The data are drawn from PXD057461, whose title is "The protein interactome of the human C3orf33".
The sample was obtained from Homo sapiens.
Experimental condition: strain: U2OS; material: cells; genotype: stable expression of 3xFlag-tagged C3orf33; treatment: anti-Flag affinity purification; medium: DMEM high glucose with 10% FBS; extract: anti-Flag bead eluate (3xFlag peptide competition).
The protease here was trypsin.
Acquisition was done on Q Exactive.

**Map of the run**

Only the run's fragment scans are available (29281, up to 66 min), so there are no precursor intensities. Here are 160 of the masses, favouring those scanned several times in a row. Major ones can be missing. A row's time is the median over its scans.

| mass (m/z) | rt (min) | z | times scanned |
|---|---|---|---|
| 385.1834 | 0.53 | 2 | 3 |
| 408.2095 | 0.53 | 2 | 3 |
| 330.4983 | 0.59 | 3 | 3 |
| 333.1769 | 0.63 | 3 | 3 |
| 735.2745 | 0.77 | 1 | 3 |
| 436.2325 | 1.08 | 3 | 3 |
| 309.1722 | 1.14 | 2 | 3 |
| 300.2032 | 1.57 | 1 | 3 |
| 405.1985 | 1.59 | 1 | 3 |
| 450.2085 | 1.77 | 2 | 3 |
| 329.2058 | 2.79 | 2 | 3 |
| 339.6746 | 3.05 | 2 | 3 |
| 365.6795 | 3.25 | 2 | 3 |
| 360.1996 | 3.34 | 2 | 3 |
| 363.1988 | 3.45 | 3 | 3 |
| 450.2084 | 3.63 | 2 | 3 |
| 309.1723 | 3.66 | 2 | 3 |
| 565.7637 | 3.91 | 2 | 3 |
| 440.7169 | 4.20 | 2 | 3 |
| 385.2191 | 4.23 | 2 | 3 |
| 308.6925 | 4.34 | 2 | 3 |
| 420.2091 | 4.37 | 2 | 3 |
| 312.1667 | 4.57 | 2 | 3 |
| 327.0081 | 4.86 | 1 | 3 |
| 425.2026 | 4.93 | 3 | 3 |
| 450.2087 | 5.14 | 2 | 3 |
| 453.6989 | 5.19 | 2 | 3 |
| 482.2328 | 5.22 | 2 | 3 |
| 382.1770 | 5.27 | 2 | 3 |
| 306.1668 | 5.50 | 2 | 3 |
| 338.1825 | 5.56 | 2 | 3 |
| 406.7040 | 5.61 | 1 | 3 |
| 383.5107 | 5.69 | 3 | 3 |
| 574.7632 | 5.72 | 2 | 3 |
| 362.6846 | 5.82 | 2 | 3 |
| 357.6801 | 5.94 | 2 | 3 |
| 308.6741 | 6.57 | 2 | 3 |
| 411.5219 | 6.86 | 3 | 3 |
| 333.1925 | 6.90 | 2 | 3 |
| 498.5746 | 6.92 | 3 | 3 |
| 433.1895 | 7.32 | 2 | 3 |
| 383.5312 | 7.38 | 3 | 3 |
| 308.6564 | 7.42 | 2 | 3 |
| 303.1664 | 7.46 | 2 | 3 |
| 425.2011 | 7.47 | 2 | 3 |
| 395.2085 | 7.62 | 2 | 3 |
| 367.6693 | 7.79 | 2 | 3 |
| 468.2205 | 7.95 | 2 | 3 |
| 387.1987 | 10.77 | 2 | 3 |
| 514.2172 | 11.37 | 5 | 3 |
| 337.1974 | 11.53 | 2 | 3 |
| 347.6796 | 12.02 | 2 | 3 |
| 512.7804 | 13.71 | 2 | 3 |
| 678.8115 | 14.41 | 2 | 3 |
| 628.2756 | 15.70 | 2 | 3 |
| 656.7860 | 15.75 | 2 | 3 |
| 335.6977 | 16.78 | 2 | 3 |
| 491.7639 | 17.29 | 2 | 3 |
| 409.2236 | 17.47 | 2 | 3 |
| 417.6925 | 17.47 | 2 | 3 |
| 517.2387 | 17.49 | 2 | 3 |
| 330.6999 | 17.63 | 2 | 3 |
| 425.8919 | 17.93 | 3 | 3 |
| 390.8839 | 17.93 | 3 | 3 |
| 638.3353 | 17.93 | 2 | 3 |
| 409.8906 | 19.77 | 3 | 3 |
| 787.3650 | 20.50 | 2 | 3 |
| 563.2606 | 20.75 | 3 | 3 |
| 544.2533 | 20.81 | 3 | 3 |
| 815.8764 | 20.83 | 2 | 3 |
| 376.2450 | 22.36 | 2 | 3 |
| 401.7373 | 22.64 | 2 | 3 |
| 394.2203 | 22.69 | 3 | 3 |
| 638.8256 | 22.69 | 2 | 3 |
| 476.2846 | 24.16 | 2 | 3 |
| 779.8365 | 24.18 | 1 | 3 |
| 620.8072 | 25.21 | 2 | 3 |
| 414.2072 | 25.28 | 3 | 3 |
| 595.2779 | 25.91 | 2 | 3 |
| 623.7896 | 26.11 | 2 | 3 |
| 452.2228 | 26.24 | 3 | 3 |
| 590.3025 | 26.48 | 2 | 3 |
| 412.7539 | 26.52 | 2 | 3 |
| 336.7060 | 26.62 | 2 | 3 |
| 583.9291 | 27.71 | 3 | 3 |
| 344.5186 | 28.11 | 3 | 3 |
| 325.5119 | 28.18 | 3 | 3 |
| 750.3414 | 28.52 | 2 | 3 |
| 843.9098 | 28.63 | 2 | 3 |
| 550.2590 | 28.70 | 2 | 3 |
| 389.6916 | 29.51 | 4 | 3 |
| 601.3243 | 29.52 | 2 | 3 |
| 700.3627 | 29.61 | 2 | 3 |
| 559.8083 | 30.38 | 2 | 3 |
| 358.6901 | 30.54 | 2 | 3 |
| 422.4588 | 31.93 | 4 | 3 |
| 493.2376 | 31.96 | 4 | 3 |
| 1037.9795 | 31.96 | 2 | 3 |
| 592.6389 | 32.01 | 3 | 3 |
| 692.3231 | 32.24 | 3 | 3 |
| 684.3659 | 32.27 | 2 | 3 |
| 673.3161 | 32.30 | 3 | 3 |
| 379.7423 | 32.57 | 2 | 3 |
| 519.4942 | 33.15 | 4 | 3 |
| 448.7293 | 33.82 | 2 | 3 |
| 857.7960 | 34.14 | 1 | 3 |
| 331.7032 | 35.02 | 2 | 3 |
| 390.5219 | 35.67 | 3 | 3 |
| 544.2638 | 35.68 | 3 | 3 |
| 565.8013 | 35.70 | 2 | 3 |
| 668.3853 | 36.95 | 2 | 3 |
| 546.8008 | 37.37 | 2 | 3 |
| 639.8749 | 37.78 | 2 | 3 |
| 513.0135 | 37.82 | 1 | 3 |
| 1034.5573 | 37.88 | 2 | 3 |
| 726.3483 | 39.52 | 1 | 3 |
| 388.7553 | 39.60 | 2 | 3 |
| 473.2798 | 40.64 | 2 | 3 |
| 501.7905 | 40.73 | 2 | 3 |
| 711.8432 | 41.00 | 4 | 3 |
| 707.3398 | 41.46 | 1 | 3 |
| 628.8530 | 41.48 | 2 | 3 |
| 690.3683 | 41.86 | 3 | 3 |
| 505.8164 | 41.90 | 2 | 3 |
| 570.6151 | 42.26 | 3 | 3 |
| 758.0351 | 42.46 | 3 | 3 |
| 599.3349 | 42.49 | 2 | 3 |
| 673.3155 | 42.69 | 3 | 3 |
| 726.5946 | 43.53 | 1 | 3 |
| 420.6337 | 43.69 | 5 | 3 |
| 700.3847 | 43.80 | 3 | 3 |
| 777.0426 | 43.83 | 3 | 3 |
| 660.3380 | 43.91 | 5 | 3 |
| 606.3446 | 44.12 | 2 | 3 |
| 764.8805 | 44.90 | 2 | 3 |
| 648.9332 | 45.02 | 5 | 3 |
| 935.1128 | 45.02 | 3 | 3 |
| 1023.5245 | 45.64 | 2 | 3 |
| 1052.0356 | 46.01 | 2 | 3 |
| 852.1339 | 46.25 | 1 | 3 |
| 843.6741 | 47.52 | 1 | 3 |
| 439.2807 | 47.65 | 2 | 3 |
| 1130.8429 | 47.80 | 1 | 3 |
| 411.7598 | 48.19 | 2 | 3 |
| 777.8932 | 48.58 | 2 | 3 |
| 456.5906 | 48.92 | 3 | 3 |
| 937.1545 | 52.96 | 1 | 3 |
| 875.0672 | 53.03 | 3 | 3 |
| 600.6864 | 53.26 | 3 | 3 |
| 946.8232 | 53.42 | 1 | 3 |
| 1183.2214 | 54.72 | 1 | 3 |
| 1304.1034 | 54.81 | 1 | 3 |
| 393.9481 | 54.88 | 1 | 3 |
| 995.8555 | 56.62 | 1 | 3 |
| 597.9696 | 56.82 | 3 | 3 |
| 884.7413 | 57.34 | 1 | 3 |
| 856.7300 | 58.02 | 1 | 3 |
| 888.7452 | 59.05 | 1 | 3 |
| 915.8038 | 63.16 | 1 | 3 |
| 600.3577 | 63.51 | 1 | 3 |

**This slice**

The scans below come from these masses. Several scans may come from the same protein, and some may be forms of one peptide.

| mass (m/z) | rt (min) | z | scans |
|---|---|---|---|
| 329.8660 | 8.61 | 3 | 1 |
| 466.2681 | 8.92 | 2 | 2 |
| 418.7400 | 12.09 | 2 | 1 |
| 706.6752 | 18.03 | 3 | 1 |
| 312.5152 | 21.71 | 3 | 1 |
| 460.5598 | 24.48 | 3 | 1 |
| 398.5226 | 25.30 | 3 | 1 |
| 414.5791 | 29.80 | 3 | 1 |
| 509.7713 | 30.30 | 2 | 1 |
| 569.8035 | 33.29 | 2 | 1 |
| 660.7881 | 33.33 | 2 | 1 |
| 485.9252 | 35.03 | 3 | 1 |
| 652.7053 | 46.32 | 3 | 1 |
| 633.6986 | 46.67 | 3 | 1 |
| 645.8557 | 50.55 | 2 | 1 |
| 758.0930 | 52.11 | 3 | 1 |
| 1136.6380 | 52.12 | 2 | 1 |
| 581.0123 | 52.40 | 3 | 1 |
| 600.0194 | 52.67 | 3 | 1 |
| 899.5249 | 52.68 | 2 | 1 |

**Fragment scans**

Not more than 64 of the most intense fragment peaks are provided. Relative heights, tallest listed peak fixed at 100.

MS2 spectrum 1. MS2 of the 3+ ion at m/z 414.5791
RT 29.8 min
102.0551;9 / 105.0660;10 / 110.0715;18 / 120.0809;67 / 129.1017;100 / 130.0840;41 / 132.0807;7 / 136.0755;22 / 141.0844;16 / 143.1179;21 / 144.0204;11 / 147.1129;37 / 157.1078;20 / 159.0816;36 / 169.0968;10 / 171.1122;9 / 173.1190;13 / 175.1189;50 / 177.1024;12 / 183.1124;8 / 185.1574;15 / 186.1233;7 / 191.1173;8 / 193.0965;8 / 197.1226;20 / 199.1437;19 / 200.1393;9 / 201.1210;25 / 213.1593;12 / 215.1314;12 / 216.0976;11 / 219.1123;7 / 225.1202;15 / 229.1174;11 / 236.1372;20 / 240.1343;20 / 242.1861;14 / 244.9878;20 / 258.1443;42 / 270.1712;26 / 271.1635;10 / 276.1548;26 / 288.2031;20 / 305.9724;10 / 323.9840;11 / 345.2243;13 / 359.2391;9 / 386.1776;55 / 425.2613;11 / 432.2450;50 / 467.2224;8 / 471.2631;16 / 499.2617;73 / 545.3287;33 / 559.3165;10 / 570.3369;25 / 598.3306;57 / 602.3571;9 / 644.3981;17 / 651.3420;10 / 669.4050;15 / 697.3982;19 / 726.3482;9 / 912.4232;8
Annotated peaks: 147.1129 -> y1, 276.1548 -> y2, 432.2450 -> y4, 545.3287 -> y5, 644.3981 -> y6, 386.1776 -> b3, 499.2617 -> b4, 598.3306 -> b5, 697.3982 -> b6, 129.1017 -> y1-18, 130.0840 -> y1-17, 258.1443 -> y2-18, 471.2631 -> a4, 570.3369 -> a5, 669.4050 -> a6, 102.0551 -> imm(E)
Interpretation: (cam)-GRDIVVLGVEK, probability 0.55 / GRD(cam)IVVLGVEK, probability 0.10

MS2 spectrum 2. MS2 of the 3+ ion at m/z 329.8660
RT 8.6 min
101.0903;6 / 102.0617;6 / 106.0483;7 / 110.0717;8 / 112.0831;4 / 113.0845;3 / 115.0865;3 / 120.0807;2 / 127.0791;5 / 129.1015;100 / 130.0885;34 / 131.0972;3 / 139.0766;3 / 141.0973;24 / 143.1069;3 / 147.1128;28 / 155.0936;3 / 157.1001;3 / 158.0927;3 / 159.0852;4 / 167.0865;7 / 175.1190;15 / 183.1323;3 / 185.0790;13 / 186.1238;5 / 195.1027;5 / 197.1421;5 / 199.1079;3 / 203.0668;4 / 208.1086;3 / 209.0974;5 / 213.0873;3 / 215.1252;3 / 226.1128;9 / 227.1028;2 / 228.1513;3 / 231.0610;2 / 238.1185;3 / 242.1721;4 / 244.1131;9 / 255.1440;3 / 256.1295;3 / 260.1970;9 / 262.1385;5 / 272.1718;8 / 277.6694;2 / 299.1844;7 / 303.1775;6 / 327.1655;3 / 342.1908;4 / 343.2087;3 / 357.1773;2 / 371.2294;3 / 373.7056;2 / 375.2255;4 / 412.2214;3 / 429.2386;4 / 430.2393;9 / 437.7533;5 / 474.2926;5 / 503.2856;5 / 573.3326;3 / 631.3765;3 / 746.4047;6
Annotated peaks: 147.1128 -> y1, 260.1970 -> y2, 503.2856 -> y4, 631.3765 -> y5, 746.4047 -> y6, 373.7056 -> y6^2+, 437.7533 -> y7^2+, 129.1015 -> y1-18, 130.0885 -> y1-17, 371.2294 -> y3-18, 429.2386 -> y7-17^2+, 113.0845 -> b2-17^2+, 357.1773 -> int. NEL
Interpretation: IKDKNELK, probability 0.90

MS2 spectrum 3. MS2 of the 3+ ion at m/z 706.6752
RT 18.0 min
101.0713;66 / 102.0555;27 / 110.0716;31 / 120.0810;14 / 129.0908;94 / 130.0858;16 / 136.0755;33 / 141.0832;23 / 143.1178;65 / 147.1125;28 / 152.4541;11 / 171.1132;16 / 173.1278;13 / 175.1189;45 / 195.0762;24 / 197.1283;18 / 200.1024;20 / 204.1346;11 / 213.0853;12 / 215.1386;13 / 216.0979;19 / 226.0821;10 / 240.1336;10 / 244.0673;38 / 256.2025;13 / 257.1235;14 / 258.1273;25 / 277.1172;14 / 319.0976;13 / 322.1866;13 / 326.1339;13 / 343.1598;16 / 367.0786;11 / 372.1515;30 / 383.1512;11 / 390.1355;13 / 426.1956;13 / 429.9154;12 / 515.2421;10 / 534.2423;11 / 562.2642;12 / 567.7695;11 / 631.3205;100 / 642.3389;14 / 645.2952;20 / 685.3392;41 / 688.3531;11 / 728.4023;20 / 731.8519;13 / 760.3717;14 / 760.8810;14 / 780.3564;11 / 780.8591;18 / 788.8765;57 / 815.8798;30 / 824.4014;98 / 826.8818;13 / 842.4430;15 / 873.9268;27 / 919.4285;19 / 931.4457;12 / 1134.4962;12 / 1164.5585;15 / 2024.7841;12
Annotated peaks: 175.1189 -> y1, 728.4023 -> y7, 842.4430 -> y8, 631.3205 -> y12^2+, 688.3531 -> y13^2+, 731.8519 -> y14^2+, 760.3717 -> y15^2+, 788.8765 -> y16^2+, 824.4014 -> y17^2+, 873.9268 -> y18^2+, 931.4457 -> y19^2+, 257.1235 -> b3, 372.1515 -> b4, 780.3564 -> y16-17^2+, 815.8798 -> y17-17^2+, 101.0713 -> a2, 343.1598 -> int. QDV, 534.2423 -> int. PGAH(cam)N, 110.0716 -> imm(H), 780.8591 -> y16-17^2+ isotope
Interpretation: GAQDVAGGSNPGAH(cam)NPSANLAR, probability 0.70

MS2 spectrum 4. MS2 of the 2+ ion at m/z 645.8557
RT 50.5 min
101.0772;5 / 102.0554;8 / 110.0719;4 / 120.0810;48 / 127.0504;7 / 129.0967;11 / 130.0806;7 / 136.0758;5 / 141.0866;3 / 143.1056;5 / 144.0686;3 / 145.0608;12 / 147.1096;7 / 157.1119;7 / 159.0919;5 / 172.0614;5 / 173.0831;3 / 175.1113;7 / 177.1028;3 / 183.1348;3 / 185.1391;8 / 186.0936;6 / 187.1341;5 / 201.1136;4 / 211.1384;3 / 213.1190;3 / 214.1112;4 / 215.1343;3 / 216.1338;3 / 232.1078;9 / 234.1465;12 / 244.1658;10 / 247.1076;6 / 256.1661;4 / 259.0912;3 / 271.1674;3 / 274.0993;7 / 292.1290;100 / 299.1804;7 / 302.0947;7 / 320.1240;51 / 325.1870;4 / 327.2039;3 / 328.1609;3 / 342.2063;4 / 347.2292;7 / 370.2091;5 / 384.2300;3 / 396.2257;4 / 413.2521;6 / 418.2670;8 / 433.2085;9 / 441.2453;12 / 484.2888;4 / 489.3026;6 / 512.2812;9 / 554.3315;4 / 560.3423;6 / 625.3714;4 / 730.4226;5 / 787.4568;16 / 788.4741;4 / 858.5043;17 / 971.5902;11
Annotated peaks: 234.1465 -> y2, 347.2292 -> y3, 418.2670 -> y4, 489.3026 -> y5, 560.3423 -> y6, 858.5043 -> y10, 971.5902 -> y11, 320.1240 -> b2, 433.2085 -> b3, 216.1338 -> y2-18, 145.0608 -> a1, 292.1290 -> a2, 256.1661 -> int. IAA, 327.2039 -> int. IAAA, 120.0810 -> imm(F)
Interpretation: (cam)-DFLAGGIAAAISK, probability 0.65 / D(cam)FLAGGIAAAISK, probability 0.05

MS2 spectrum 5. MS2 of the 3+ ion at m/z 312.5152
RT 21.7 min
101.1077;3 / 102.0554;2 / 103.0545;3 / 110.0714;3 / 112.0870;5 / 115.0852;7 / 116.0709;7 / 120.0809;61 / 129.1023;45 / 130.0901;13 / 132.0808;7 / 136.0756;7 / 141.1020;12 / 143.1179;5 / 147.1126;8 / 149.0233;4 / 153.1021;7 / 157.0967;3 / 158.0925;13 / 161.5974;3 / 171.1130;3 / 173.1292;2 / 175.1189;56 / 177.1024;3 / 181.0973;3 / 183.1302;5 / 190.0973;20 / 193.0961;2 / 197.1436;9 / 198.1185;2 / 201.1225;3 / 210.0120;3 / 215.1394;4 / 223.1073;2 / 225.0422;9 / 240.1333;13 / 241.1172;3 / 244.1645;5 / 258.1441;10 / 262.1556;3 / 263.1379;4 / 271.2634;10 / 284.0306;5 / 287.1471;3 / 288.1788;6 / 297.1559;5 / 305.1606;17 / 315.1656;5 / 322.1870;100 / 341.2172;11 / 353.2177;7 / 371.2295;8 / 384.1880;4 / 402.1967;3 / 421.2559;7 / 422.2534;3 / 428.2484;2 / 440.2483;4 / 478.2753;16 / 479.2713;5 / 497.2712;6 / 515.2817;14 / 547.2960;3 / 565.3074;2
Annotated peaks: 175.1189 -> y1, 322.1870 -> y2, 161.5974 -> y2^2+, 421.2559 -> y3, 478.2753 -> y4, 565.3074 -> y5, 258.1441 -> b2, 371.2295 -> b3, 515.2817 -> b5, 158.0925 -> y1-17, 305.1606 -> y2-17, 547.2960 -> y5-18, 240.1333 -> b2-18, 241.1172 -> b2-17, 353.2177 -> b3-18, 440.2483 -> b4-18, 497.2712 -> b5-18, 101.1077 -> a1, 129.1023 -> int. GV-28, 157.0967 -> int. GV, 173.1292 -> int. LS-28, 201.1225 -> int. LS, 102.0554 -> imm(E), 112.0870 -> imm(R-17), 120.0809 -> imm(F)
Interpretation: KELSGVFR, probability 0.99

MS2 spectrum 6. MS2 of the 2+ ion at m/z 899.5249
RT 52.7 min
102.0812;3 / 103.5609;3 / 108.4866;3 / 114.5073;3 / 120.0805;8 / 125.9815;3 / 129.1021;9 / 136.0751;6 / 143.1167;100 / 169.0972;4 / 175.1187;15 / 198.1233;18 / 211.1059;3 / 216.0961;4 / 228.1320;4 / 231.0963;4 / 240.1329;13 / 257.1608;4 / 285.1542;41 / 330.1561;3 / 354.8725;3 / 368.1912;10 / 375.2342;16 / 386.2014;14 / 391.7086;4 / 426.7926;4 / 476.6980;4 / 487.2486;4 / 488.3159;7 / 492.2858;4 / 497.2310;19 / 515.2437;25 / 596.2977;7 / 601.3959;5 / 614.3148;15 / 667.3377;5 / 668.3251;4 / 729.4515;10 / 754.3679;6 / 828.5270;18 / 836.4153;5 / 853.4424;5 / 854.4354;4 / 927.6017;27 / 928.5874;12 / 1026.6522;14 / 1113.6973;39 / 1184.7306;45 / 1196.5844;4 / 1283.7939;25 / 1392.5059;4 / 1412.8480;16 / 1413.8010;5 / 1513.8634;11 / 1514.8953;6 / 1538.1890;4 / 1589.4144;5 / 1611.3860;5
Annotated peaks: 175.1187 -> y1, 375.2342 -> y3, 488.3159 -> y4, 601.3959 -> y5, 729.4515 -> y6, 828.5270 -> y7, 927.6017 -> y8, 1026.6522 -> y9, 1113.6973 -> y10, 1184.7306 -> y11, 1283.7939 -> y12, 1412.8480 -> y13, 285.1542 -> b2, 386.2014 -> b3, 515.2437 -> b4, 614.3148 -> b5, 368.1912 -> b3-18, 497.2310 -> b4-18, 596.2977 -> b5-18, 667.3377 -> b6-18, 668.3251 -> b6-17, 754.3679 -> b7-18, 853.4424 -> b8-18, 854.4354 -> b8-17, 143.1167 -> a1, 257.1608 -> a2, 487.2486 -> a4, 216.0961 -> int. NT, 228.1320 -> int. VQ, 231.0963 -> int. TE
Interpretation: (cam)-LNTEVASVVVQLLSIR, probability 0.55

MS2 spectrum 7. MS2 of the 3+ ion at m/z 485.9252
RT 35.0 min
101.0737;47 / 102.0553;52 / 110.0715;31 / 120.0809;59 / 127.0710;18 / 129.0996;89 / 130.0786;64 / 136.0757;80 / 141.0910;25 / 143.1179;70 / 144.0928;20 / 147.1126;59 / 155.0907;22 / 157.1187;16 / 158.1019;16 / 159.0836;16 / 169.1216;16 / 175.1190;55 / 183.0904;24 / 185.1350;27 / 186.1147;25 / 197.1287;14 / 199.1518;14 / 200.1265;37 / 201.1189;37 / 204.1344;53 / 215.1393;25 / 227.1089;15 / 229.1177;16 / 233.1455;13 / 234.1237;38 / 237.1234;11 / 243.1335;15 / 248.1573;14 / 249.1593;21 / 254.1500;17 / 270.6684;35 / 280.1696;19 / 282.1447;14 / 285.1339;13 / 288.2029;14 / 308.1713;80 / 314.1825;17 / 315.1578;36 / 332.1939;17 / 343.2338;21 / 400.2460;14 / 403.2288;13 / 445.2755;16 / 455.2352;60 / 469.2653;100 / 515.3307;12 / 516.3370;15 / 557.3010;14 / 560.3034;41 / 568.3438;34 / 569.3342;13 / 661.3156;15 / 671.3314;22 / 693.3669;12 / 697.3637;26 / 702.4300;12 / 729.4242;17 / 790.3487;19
Annotated peaks: 147.1126 -> y1, 204.1344 -> y2, 332.1939 -> y3, 445.2755 -> y4, 560.3034 -> y5, 308.1713 -> b2, 455.2352 -> b3, 697.3637 -> b5, 314.1825 -> y3-18, 671.3314 -> y6-17, 143.1179 -> a1, 102.0553 -> imm(E), 110.0715 -> imm(H), 120.0809 -> imm(F)
Interpretation: (cam)-IHFIEAQDLQGK, probability 0.45 / IH(cam)FIEAQDLQGK, probability 0.30

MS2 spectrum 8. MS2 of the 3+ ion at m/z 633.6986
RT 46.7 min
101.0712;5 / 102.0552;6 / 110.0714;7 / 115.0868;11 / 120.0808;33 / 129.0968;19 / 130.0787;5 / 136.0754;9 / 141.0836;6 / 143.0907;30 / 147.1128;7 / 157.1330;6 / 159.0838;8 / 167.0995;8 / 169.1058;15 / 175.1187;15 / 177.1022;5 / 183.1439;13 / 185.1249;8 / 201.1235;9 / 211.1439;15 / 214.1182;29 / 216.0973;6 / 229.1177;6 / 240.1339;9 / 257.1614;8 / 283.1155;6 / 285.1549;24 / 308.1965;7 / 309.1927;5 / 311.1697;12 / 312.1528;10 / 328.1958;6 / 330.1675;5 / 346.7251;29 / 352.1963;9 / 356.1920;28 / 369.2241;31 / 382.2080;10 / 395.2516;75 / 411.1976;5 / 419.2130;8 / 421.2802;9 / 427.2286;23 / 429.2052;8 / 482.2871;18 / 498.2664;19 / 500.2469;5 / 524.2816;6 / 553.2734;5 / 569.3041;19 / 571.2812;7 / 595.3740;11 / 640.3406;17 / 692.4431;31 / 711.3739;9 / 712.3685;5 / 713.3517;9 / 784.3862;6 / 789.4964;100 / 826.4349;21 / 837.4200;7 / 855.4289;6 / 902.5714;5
Annotated peaks: 175.1187 -> y1, 369.2241 -> y3, 692.4431 -> y6, 346.7251 -> y6^2+, 789.4964 -> y7, 395.2516 -> y7^2+, 902.5714 -> y8, 214.1182 -> b3, 285.1549 -> b4, 356.1920 -> b5, 427.2286 -> b6, 498.2664 -> b7, 569.3041 -> b8, 640.3406 -> b9, 711.3739 -> b10, 855.4289 -> b12, 352.1963 -> y3-17, 837.4200 -> b12-18, 115.0868 -> a2, 257.1614 -> a4, 328.1958 -> a5, 211.1439 -> int. IP, 216.0973 -> int. ASG, 308.1965 -> int. IPP, 421.2802 -> int. IPPL
Interpretation: AAAAAAAAAASGAAIPPLIPPR, probability 0.99

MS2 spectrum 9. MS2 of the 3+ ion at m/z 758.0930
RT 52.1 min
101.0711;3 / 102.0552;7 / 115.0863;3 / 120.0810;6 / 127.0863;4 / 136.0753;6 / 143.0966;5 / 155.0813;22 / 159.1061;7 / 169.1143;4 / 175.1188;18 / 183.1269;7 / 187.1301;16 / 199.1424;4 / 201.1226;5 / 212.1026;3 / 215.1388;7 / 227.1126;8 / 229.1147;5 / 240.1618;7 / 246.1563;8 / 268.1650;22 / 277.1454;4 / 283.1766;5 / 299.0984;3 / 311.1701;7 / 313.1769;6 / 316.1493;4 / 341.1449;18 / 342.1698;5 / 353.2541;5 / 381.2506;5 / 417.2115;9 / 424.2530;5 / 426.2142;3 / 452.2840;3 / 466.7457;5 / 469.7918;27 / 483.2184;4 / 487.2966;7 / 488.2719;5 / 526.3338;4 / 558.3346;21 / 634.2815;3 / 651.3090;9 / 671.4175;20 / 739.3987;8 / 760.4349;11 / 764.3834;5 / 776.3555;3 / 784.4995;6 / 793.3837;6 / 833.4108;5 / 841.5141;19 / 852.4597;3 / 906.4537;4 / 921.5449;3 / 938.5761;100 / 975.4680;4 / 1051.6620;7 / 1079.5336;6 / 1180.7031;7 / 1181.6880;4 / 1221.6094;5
Annotated peaks: 175.1188 -> y1, 246.1563 -> y2, 487.2966 -> y4, 558.3346 -> y5, 671.4175 -> y6, 784.4995 -> y7, 938.5761 -> y9, 469.7918 -> y9^2+, 1051.6620 -> y10, 526.3338 -> y10^2+, 1180.7031 -> y11, 483.2184 -> b5, 793.3837 -> b9, 1221.6094 -> b13, 921.5449 -> y9-17, 776.3555 -> b9-17, 115.0863 -> a2, 127.0863 -> int. PG-28, 155.0813 -> int. PG, 201.1226 -> int. LS, 212.1026 -> int. NP, 268.1650 -> int. LPG, 311.1701 -> int. PGGV, 316.1493 -> int. SVE, 341.1449 -> int. PEN, 381.2506 -> int. LPGL, 424.2530 -> int. PGGVL, 452.2840 -> int. PGLLA, 101.0711 -> imm(Q), 102.0552 -> imm(E)
Interpretation: AAPENPGGVLSVELPGLLAQLAR, probability 0.99

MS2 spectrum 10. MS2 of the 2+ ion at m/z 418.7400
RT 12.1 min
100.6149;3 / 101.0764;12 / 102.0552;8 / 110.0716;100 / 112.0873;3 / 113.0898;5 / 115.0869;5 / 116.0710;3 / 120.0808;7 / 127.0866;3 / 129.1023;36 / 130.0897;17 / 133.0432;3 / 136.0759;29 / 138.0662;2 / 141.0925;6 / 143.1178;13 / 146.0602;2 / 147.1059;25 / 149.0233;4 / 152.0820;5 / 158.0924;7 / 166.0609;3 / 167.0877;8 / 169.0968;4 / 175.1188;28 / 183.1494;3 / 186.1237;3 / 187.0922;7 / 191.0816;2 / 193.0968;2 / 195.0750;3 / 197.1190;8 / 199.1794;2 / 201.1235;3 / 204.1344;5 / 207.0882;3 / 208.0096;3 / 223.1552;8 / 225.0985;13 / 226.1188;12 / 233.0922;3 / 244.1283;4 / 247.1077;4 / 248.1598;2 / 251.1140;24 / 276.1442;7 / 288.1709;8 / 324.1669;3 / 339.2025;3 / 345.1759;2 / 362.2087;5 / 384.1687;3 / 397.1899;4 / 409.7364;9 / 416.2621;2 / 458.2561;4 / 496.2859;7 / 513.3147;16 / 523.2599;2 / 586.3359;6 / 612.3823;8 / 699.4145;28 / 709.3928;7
Annotated peaks: 175.1188 -> y1, 416.2621 -> y3, 513.3147 -> y4, 612.3823 -> y5, 699.4145 -> y6, 225.0985 -> b2, 324.1669 -> b3, 158.0924 -> y1-17, 496.2859 -> y4-17, 207.0882 -> b2-18, 409.7364 -> prec-18^2+, 339.2025 -> int. PQI, 110.0716 -> imm(H), 112.0873 -> imm(R-17)
Interpretation: HSVPQIR, probability 0.99

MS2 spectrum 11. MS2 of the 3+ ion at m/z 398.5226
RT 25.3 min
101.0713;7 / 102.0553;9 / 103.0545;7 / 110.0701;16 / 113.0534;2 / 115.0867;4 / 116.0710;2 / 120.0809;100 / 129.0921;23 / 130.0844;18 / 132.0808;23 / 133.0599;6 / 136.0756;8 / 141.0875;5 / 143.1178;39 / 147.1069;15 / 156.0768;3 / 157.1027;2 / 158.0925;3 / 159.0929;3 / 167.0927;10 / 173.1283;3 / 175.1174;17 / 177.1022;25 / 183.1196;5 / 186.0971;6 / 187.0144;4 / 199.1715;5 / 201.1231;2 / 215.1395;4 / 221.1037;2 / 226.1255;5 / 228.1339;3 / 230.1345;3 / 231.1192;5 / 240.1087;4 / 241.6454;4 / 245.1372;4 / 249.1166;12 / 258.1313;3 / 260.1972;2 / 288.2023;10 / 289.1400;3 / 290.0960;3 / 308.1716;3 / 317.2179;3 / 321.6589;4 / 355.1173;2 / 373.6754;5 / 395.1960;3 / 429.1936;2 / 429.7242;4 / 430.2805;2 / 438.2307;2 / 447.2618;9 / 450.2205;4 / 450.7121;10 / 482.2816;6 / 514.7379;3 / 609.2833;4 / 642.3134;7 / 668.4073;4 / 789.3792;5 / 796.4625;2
Annotated peaks: 175.1174 -> y1, 288.2023 -> y2, 482.2816 -> y3, 241.6454 -> y3^2+, 642.3134 -> y4, 321.6589 -> y4^2+, 789.3792 -> y5, 395.1960 -> y5^2+, 158.0925 -> y1-17, 450.7121 -> y6-17^2+, 514.7379 -> y7-18^2+, 101.0713 -> imm(Q), 102.0553 -> imm(E), 110.0701 -> imm(H), 120.0809 -> imm(F)
Interpretation: FEQFC(cam)H(cam)LR, probability 0.90

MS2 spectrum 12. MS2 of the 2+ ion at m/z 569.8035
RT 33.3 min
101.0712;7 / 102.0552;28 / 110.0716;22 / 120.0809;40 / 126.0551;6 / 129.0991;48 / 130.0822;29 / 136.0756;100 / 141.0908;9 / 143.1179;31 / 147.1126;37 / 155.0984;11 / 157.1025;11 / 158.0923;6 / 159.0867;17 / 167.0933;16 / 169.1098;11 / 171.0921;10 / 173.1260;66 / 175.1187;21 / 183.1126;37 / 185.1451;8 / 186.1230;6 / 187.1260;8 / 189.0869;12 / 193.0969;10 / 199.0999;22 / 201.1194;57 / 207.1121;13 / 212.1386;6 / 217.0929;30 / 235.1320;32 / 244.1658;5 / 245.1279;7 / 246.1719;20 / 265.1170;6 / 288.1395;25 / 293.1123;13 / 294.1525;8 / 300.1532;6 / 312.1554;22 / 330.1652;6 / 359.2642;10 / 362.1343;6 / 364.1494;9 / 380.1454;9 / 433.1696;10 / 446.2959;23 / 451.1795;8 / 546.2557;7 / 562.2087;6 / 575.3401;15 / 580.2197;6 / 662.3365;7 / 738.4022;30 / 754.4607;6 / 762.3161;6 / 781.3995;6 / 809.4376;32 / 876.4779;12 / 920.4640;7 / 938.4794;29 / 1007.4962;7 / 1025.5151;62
Annotated peaks: 147.1126 -> y1, 359.2642 -> y3, 446.2959 -> y4, 575.3401 -> y5, 738.4022 -> y6, 809.4376 -> y7, 938.4794 -> y8, 1025.5151 -> y9, 330.1652 -> b3, 920.4640 -> y8-18, 1007.4962 -> y9-18, 183.1126 -> b2-18, 312.1554 -> b3-18, 546.2557 -> b5-18, 173.1260 -> a2, 265.1170 -> int. YE-28, 293.1123 -> int. YE, 362.1343 -> int. YES-18, 364.1494 -> int. EAY, 380.1454 -> int. YES, 451.1795 -> int. SEAY, 102.0552 -> imm(E), 136.0756 -> imm(Y)
Interpretation: ISEAYESLVK, probability 0.99

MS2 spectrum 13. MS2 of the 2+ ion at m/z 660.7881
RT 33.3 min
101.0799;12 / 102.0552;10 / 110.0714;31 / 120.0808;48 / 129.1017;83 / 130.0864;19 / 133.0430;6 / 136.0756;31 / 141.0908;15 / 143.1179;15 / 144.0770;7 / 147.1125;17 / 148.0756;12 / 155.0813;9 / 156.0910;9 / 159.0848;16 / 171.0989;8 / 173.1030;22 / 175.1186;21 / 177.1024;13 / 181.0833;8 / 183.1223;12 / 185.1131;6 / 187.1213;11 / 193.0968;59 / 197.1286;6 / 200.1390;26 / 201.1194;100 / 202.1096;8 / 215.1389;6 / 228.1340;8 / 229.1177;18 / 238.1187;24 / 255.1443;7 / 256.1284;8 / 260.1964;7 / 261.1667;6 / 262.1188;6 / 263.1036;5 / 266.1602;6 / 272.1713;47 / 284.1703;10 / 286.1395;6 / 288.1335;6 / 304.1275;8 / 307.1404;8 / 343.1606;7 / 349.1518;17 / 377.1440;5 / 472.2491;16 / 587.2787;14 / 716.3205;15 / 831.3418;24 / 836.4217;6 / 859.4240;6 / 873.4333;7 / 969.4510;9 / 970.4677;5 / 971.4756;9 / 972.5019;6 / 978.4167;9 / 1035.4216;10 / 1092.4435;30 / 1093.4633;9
Annotated peaks: 175.1186 -> y1, 272.1713 -> y2, 472.2491 -> y4, 587.2787 -> y5, 716.3205 -> y6, 831.3418 -> y7, 978.4167 -> y8, 1092.4435 -> y10, 229.1177 -> b2, 286.1395 -> b3, 343.1606 -> b4, 255.1443 -> y2-17, 201.1194 -> a2, 228.1340 -> int. LGG, 262.1188 -> int. GGF, 377.1440 -> int. GGFD, 102.0552 -> imm(E), 120.0808 -> imm(F)
Interpretation: DLGGFDEDAEPR, probability 0.99

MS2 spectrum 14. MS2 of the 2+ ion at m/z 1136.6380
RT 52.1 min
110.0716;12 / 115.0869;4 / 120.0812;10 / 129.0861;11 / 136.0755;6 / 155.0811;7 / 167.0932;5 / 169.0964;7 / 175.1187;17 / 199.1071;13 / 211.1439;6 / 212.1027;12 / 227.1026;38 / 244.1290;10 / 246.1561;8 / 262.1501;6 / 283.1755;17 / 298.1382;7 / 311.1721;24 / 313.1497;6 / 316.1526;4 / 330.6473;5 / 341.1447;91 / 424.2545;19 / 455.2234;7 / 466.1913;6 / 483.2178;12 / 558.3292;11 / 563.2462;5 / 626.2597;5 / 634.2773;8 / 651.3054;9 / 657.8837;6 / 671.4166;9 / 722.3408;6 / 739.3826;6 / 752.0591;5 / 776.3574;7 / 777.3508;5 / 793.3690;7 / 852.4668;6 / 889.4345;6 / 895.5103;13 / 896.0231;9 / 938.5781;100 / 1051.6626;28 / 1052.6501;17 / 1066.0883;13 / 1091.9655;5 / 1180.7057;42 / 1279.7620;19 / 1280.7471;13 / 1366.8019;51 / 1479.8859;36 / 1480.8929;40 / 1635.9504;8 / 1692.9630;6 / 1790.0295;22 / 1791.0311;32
Same neutral mass as scan 9, at another charge and at about the same time. The peaks in common include that scan's b9, y1, y2, y5, y6, y9, y10 and y11.
Annotated peaks: 175.1187 -> y1, 246.1561 -> y2, 558.3292 -> y5, 671.4166 -> y6, 938.5781 -> y9, 1051.6626 -> y10, 1180.7057 -> y11, 1279.7620 -> y12, 1366.8019 -> y13, 1479.8859 -> y14, 1635.9504 -> y16, 1790.0295 -> y18, 483.2178 -> b5, 793.3690 -> b9, 466.1913 -> b5-17, 563.2462 -> b6-17, 776.3574 -> b9-17, 889.4345 -> b10-17, 115.0869 -> a2, 455.2234 -> a5, 155.0811 -> int. PG, 169.0964 -> int. AP, 199.1071 -> int. PE-28, 211.1439 -> int. LP, 212.1027 -> int. NP, 227.1026 -> int. PE, 298.1382 -> int. APE, 311.1721 -> int. PGGV, 341.1447 -> int. PEN, 424.2545 -> int. PGGVL, 1480.8929 -> y14 isotope, 1791.0311 -> y18 isotope
Interpretation: AAPENPGGVLSVELPGLLAQLAR, probability 0.99

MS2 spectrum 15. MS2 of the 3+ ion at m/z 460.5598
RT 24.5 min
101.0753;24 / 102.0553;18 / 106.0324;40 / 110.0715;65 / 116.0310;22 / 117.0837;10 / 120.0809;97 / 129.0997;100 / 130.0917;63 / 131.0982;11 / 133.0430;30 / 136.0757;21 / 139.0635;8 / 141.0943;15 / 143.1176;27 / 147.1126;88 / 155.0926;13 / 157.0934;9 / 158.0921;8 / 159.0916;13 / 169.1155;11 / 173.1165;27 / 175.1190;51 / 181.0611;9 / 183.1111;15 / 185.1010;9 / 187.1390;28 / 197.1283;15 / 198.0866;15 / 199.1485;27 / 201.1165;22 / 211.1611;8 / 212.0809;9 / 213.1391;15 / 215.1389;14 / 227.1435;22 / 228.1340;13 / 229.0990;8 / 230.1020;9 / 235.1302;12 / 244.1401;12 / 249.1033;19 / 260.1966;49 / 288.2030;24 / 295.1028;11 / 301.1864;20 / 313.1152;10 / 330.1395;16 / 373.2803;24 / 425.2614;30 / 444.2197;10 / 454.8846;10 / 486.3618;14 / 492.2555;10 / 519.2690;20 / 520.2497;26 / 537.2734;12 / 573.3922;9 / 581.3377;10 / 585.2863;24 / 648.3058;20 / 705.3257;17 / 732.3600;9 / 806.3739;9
Annotated peaks: 175.1190 -> y1, 288.2030 -> y2, 425.2614 -> y3, 585.2863 -> y4, 732.3600 -> y5, 244.1401 -> b2, 520.2497 -> b4, 648.3058 -> b5, 158.0921 -> y1-17, 492.2555 -> a4, 454.8846 -> prec-17^3+, 102.0553 -> imm(E), 110.0715 -> imm(H), 120.0809 -> imm(F), 133.0430 -> imm(C(cam))
Interpretation: SRFEQFC(cam)HLR, probability 0.99

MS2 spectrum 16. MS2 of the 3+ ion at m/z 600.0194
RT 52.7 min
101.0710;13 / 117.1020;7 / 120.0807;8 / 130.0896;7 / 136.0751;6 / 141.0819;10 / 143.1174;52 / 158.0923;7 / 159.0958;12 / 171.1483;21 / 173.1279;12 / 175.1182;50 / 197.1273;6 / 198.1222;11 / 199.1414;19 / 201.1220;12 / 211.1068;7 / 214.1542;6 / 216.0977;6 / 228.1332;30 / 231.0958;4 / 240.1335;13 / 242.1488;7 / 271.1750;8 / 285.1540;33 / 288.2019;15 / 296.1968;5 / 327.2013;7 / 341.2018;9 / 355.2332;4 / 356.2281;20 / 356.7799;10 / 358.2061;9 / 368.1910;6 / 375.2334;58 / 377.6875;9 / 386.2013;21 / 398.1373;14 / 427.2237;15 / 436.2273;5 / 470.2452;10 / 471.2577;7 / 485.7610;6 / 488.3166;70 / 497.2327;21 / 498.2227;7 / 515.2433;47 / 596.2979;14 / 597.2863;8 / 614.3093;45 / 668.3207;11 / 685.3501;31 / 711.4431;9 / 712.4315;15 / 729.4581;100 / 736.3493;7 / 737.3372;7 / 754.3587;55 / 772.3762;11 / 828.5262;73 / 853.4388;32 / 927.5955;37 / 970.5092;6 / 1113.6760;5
Annotated peaks: 175.1182 -> y1, 288.2019 -> y2, 375.2334 -> y3, 488.3166 -> y4, 729.4581 -> y6, 828.5262 -> y7, 927.5955 -> y8, 285.1540 -> b2, 386.2013 -> b3, 515.2433 -> b4, 614.3093 -> b5, 685.3501 -> b6, 772.3762 -> b7, 970.5092 -> b9, 158.0923 -> y1-17, 271.1750 -> y2-17, 711.4431 -> y6-18, 712.4315 -> y6-17, 356.2281 -> y6-18^2+, 368.1910 -> b3-18, 497.2327 -> b4-18, 596.2979 -> b5-18, 597.2863 -> b5-17, 668.3207 -> b6-17, 853.4388 -> b8-18, 143.1174 -> a1, 358.2061 -> a3, 171.1483 -> int. VV-28, 173.1279 -> int. LS-28, 199.1414 -> int. VV, 201.1220 -> int. LS, 214.1542 -> int. QL-28, 216.0977 -> int. NT, 228.1332 -> int. VQ, 231.0958 -> int. TE, 242.1488 -> int. QL, 327.2013 -> int. VVQ, 355.2332 -> int. QLL, 101.0710 -> imm(Q)
Interpretation: (cam)-LNTEVASVVVQLLSIR, probability 0.45

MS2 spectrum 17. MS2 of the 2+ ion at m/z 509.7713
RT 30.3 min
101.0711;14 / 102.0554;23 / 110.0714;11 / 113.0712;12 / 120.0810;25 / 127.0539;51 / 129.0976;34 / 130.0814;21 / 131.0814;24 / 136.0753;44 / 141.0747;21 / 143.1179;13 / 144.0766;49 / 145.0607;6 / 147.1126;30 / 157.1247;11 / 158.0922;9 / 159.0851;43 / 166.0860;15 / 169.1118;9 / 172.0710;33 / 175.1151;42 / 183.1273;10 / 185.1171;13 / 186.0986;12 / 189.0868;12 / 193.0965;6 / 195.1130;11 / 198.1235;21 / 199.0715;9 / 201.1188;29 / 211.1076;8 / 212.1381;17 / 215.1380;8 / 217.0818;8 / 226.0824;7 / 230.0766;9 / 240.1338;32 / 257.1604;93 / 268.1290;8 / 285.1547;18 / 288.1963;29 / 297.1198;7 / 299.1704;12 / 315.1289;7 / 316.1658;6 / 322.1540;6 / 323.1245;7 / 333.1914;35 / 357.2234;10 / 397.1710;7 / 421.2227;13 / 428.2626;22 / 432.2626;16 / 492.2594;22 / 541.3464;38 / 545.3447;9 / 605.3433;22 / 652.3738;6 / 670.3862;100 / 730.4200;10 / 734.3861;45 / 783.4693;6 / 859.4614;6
Annotated peaks: 322.1540 -> y2, 421.2227 -> y3, 492.2594 -> y4, 605.3433 -> y5, 734.3861 -> y6, 172.0710 -> b1, 285.1547 -> b2, 158.0922 -> y1-17, 357.2234 -> y3-64, 428.2626 -> y4-64, 541.3464 -> y5-64, 670.3862 -> y6-64, 783.4693 -> y7-64, 268.1290 -> b2-17, 397.1710 -> b3-17, 144.0766 -> a1, 257.1604 -> a2, 102.0554 -> imm(E)
Interpretation: (cam)-NIELAVM(ox)R, probability 0.80

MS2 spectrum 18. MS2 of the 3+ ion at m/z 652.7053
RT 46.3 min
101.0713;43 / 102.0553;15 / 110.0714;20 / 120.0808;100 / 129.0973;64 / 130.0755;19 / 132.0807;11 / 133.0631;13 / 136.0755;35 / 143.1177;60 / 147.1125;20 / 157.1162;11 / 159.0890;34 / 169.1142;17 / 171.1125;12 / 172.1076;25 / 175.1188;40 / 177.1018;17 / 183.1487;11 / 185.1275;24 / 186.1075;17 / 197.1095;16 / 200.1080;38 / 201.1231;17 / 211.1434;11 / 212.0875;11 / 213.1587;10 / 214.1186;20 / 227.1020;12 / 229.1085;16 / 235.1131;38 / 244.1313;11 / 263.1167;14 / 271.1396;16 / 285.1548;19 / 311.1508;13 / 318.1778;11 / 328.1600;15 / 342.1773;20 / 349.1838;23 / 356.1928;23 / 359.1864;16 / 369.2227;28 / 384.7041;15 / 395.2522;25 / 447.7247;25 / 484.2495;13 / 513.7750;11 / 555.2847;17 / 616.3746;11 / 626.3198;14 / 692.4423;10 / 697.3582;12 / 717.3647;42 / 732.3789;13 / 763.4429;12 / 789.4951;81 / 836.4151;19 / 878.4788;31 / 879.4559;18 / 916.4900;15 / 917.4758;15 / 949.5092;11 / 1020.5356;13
Annotated peaks: none made
Interpretation: unassigned

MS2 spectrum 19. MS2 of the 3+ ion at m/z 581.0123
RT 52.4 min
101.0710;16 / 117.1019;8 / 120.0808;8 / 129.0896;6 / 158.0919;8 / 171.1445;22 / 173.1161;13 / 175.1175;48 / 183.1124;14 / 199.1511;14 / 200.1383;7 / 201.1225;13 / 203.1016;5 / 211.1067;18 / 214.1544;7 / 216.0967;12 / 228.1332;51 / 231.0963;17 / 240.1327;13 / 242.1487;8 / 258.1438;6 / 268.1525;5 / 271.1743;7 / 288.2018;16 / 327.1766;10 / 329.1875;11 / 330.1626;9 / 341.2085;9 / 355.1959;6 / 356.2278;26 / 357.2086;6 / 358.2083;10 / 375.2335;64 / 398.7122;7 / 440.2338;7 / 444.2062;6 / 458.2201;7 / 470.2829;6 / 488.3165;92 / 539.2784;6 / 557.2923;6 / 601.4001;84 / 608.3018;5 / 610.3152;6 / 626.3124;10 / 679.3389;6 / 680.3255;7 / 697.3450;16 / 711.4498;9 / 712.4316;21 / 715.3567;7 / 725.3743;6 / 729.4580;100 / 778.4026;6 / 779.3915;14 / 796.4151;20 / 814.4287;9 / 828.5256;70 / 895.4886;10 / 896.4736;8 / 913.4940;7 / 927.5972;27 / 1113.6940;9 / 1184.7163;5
Annotated peaks: 175.1175 -> y1, 288.2018 -> y2, 375.2335 -> y3, 488.3165 -> y4, 601.4001 -> y5, 729.4580 -> y6, 828.5256 -> y7, 927.5972 -> y8, 1113.6940 -> y10, 228.1332 -> b2, 458.2201 -> b4, 557.2923 -> b5, 715.3567 -> b7, 814.4287 -> b8, 913.4940 -> b9, 158.0919 -> y1-17, 271.1743 -> y2-17, 358.2083 -> y3-17, 711.4498 -> y6-18, 712.4316 -> y6-17, 356.2278 -> y6-18^2+, 211.1067 -> b2-17, 539.2784 -> b5-18, 610.3152 -> b6-18, 697.3450 -> b7-18, 796.4151 -> b8-18, 895.4886 -> b9-18, 896.4736 -> b9-17, 200.1383 -> a2, 183.1124 -> int. LS-18, 201.1225 -> int. LS, 203.1016 -> int. TE-28, 214.1544 -> int. QL-28, 216.0967 -> int. NT, 231.0963 -> int. TE, 240.1327 -> int. VAS-18, 242.1487 -> int. QL, 258.1438 -> int. VAS, 330.1626 -> int. TEV, 357.2086 -> int. VASV, 444.2062 -> int. NTEV, 101.0710 -> imm(Q)
Interpretation: LNTEVASVVVQLLSIR, probability 0.99

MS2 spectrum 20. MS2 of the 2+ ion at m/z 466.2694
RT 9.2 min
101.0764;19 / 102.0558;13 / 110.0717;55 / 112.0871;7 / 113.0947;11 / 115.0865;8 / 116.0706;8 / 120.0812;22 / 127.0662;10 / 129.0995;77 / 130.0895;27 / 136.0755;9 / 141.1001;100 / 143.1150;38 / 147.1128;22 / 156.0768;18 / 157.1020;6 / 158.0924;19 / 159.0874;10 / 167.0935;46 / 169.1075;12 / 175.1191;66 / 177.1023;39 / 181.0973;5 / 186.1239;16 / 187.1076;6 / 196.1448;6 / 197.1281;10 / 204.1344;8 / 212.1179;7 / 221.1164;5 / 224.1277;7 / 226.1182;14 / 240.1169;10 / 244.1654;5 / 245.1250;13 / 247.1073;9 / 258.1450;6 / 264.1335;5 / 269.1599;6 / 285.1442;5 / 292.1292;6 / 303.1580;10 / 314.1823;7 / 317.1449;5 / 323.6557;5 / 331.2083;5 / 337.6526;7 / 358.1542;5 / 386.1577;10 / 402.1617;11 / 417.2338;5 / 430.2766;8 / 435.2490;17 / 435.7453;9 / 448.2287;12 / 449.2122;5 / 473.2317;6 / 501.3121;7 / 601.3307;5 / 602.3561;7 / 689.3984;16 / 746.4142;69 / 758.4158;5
Annotated peaks: 175.1191 -> y1, 331.2083 -> y3, 430.2766 -> y4, 501.3121 -> y5, 602.3561 -> y6, 689.3984 -> y7, 746.4142 -> y8, 186.1239 -> b1, 601.3307 -> b6, 158.0924 -> y1-17, 314.1823 -> y3-17, 226.1182 -> b2-17, 317.1449 -> int. GSTA, 112.0871 -> imm(R-17)
Interpretation: (cam)-KGSTAVGVR, probability 0.60 / K(cam)GSTAVGVR, probability 0.25

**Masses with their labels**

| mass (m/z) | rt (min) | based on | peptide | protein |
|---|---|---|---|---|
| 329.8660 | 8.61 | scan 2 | IKDKNELK | - |
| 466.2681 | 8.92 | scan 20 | (cam)-KGSTAVGVR (site uncertain) | PSMA7 |
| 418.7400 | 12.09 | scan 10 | HSVPQIR | LTN1 |
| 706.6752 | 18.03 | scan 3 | GAQDVAGGSNPGAH(cam)NPSANLAR (uncertain) | IRS4, if the peptide is right |
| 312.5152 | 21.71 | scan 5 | KELSGVFR | IRS4 |
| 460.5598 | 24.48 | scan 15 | SRFEQFC(cam)HLR | IRS4 |
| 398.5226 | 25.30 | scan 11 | FEQFC(cam)H(cam)LR | IRS4 |
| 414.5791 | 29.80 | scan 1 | (cam)-GRDIVVLGVEK (uncertain) | PSMA7, if the peptide is right |
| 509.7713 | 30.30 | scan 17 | (cam)-NIELAVM(ox)R (uncertain) | PSMA7, if the peptide is right |
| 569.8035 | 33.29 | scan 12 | ISEAYESLVK | AMOTL1 |
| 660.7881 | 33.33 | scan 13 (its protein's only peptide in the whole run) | DLGGFDEDAEPR | SDF4 (rests on one peptide) |
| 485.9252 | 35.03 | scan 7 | (cam)-IHFIEAQDLQGK (only a guess) | ESYT2, if the peptide is right |
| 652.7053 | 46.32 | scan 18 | unknown | - |
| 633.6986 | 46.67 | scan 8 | AAAAAAAAAASGAAIPPLIPPR | IRS4 |
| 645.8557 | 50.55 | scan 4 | (cam)-DFLAGGIAAAISK (uncertain) | SLC25A6, if the peptide is right |
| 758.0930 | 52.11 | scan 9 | AAPENPGGVLSVELPGLLAQLAR | a variant or close relative of ESYT2 |
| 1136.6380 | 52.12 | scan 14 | AAPENPGGVLSVELPGLLAQLAR | a variant or close relative of ESYT2 |
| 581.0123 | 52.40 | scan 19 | LNTEVASVVVQLLSIR | IRS4 |
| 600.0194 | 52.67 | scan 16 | (cam)-LNTEVASVVVQLLSIR (only a guess) | IRS4, if the peptide is right |
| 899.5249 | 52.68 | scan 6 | (cam)-LNTEVASVVVQLLSIR (uncertain) | IRS4, if the peptide is right |

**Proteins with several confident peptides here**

- Scans 5, 8, 11, 15 and 19: 5 peptides of Insulin receptor substrate 4 (IRS4, O14654). These scans cover residues 124-145, 248-255, 268-283 and 375-384 of its 1257 residues. Scans 3, 6 and 16 may belong here too.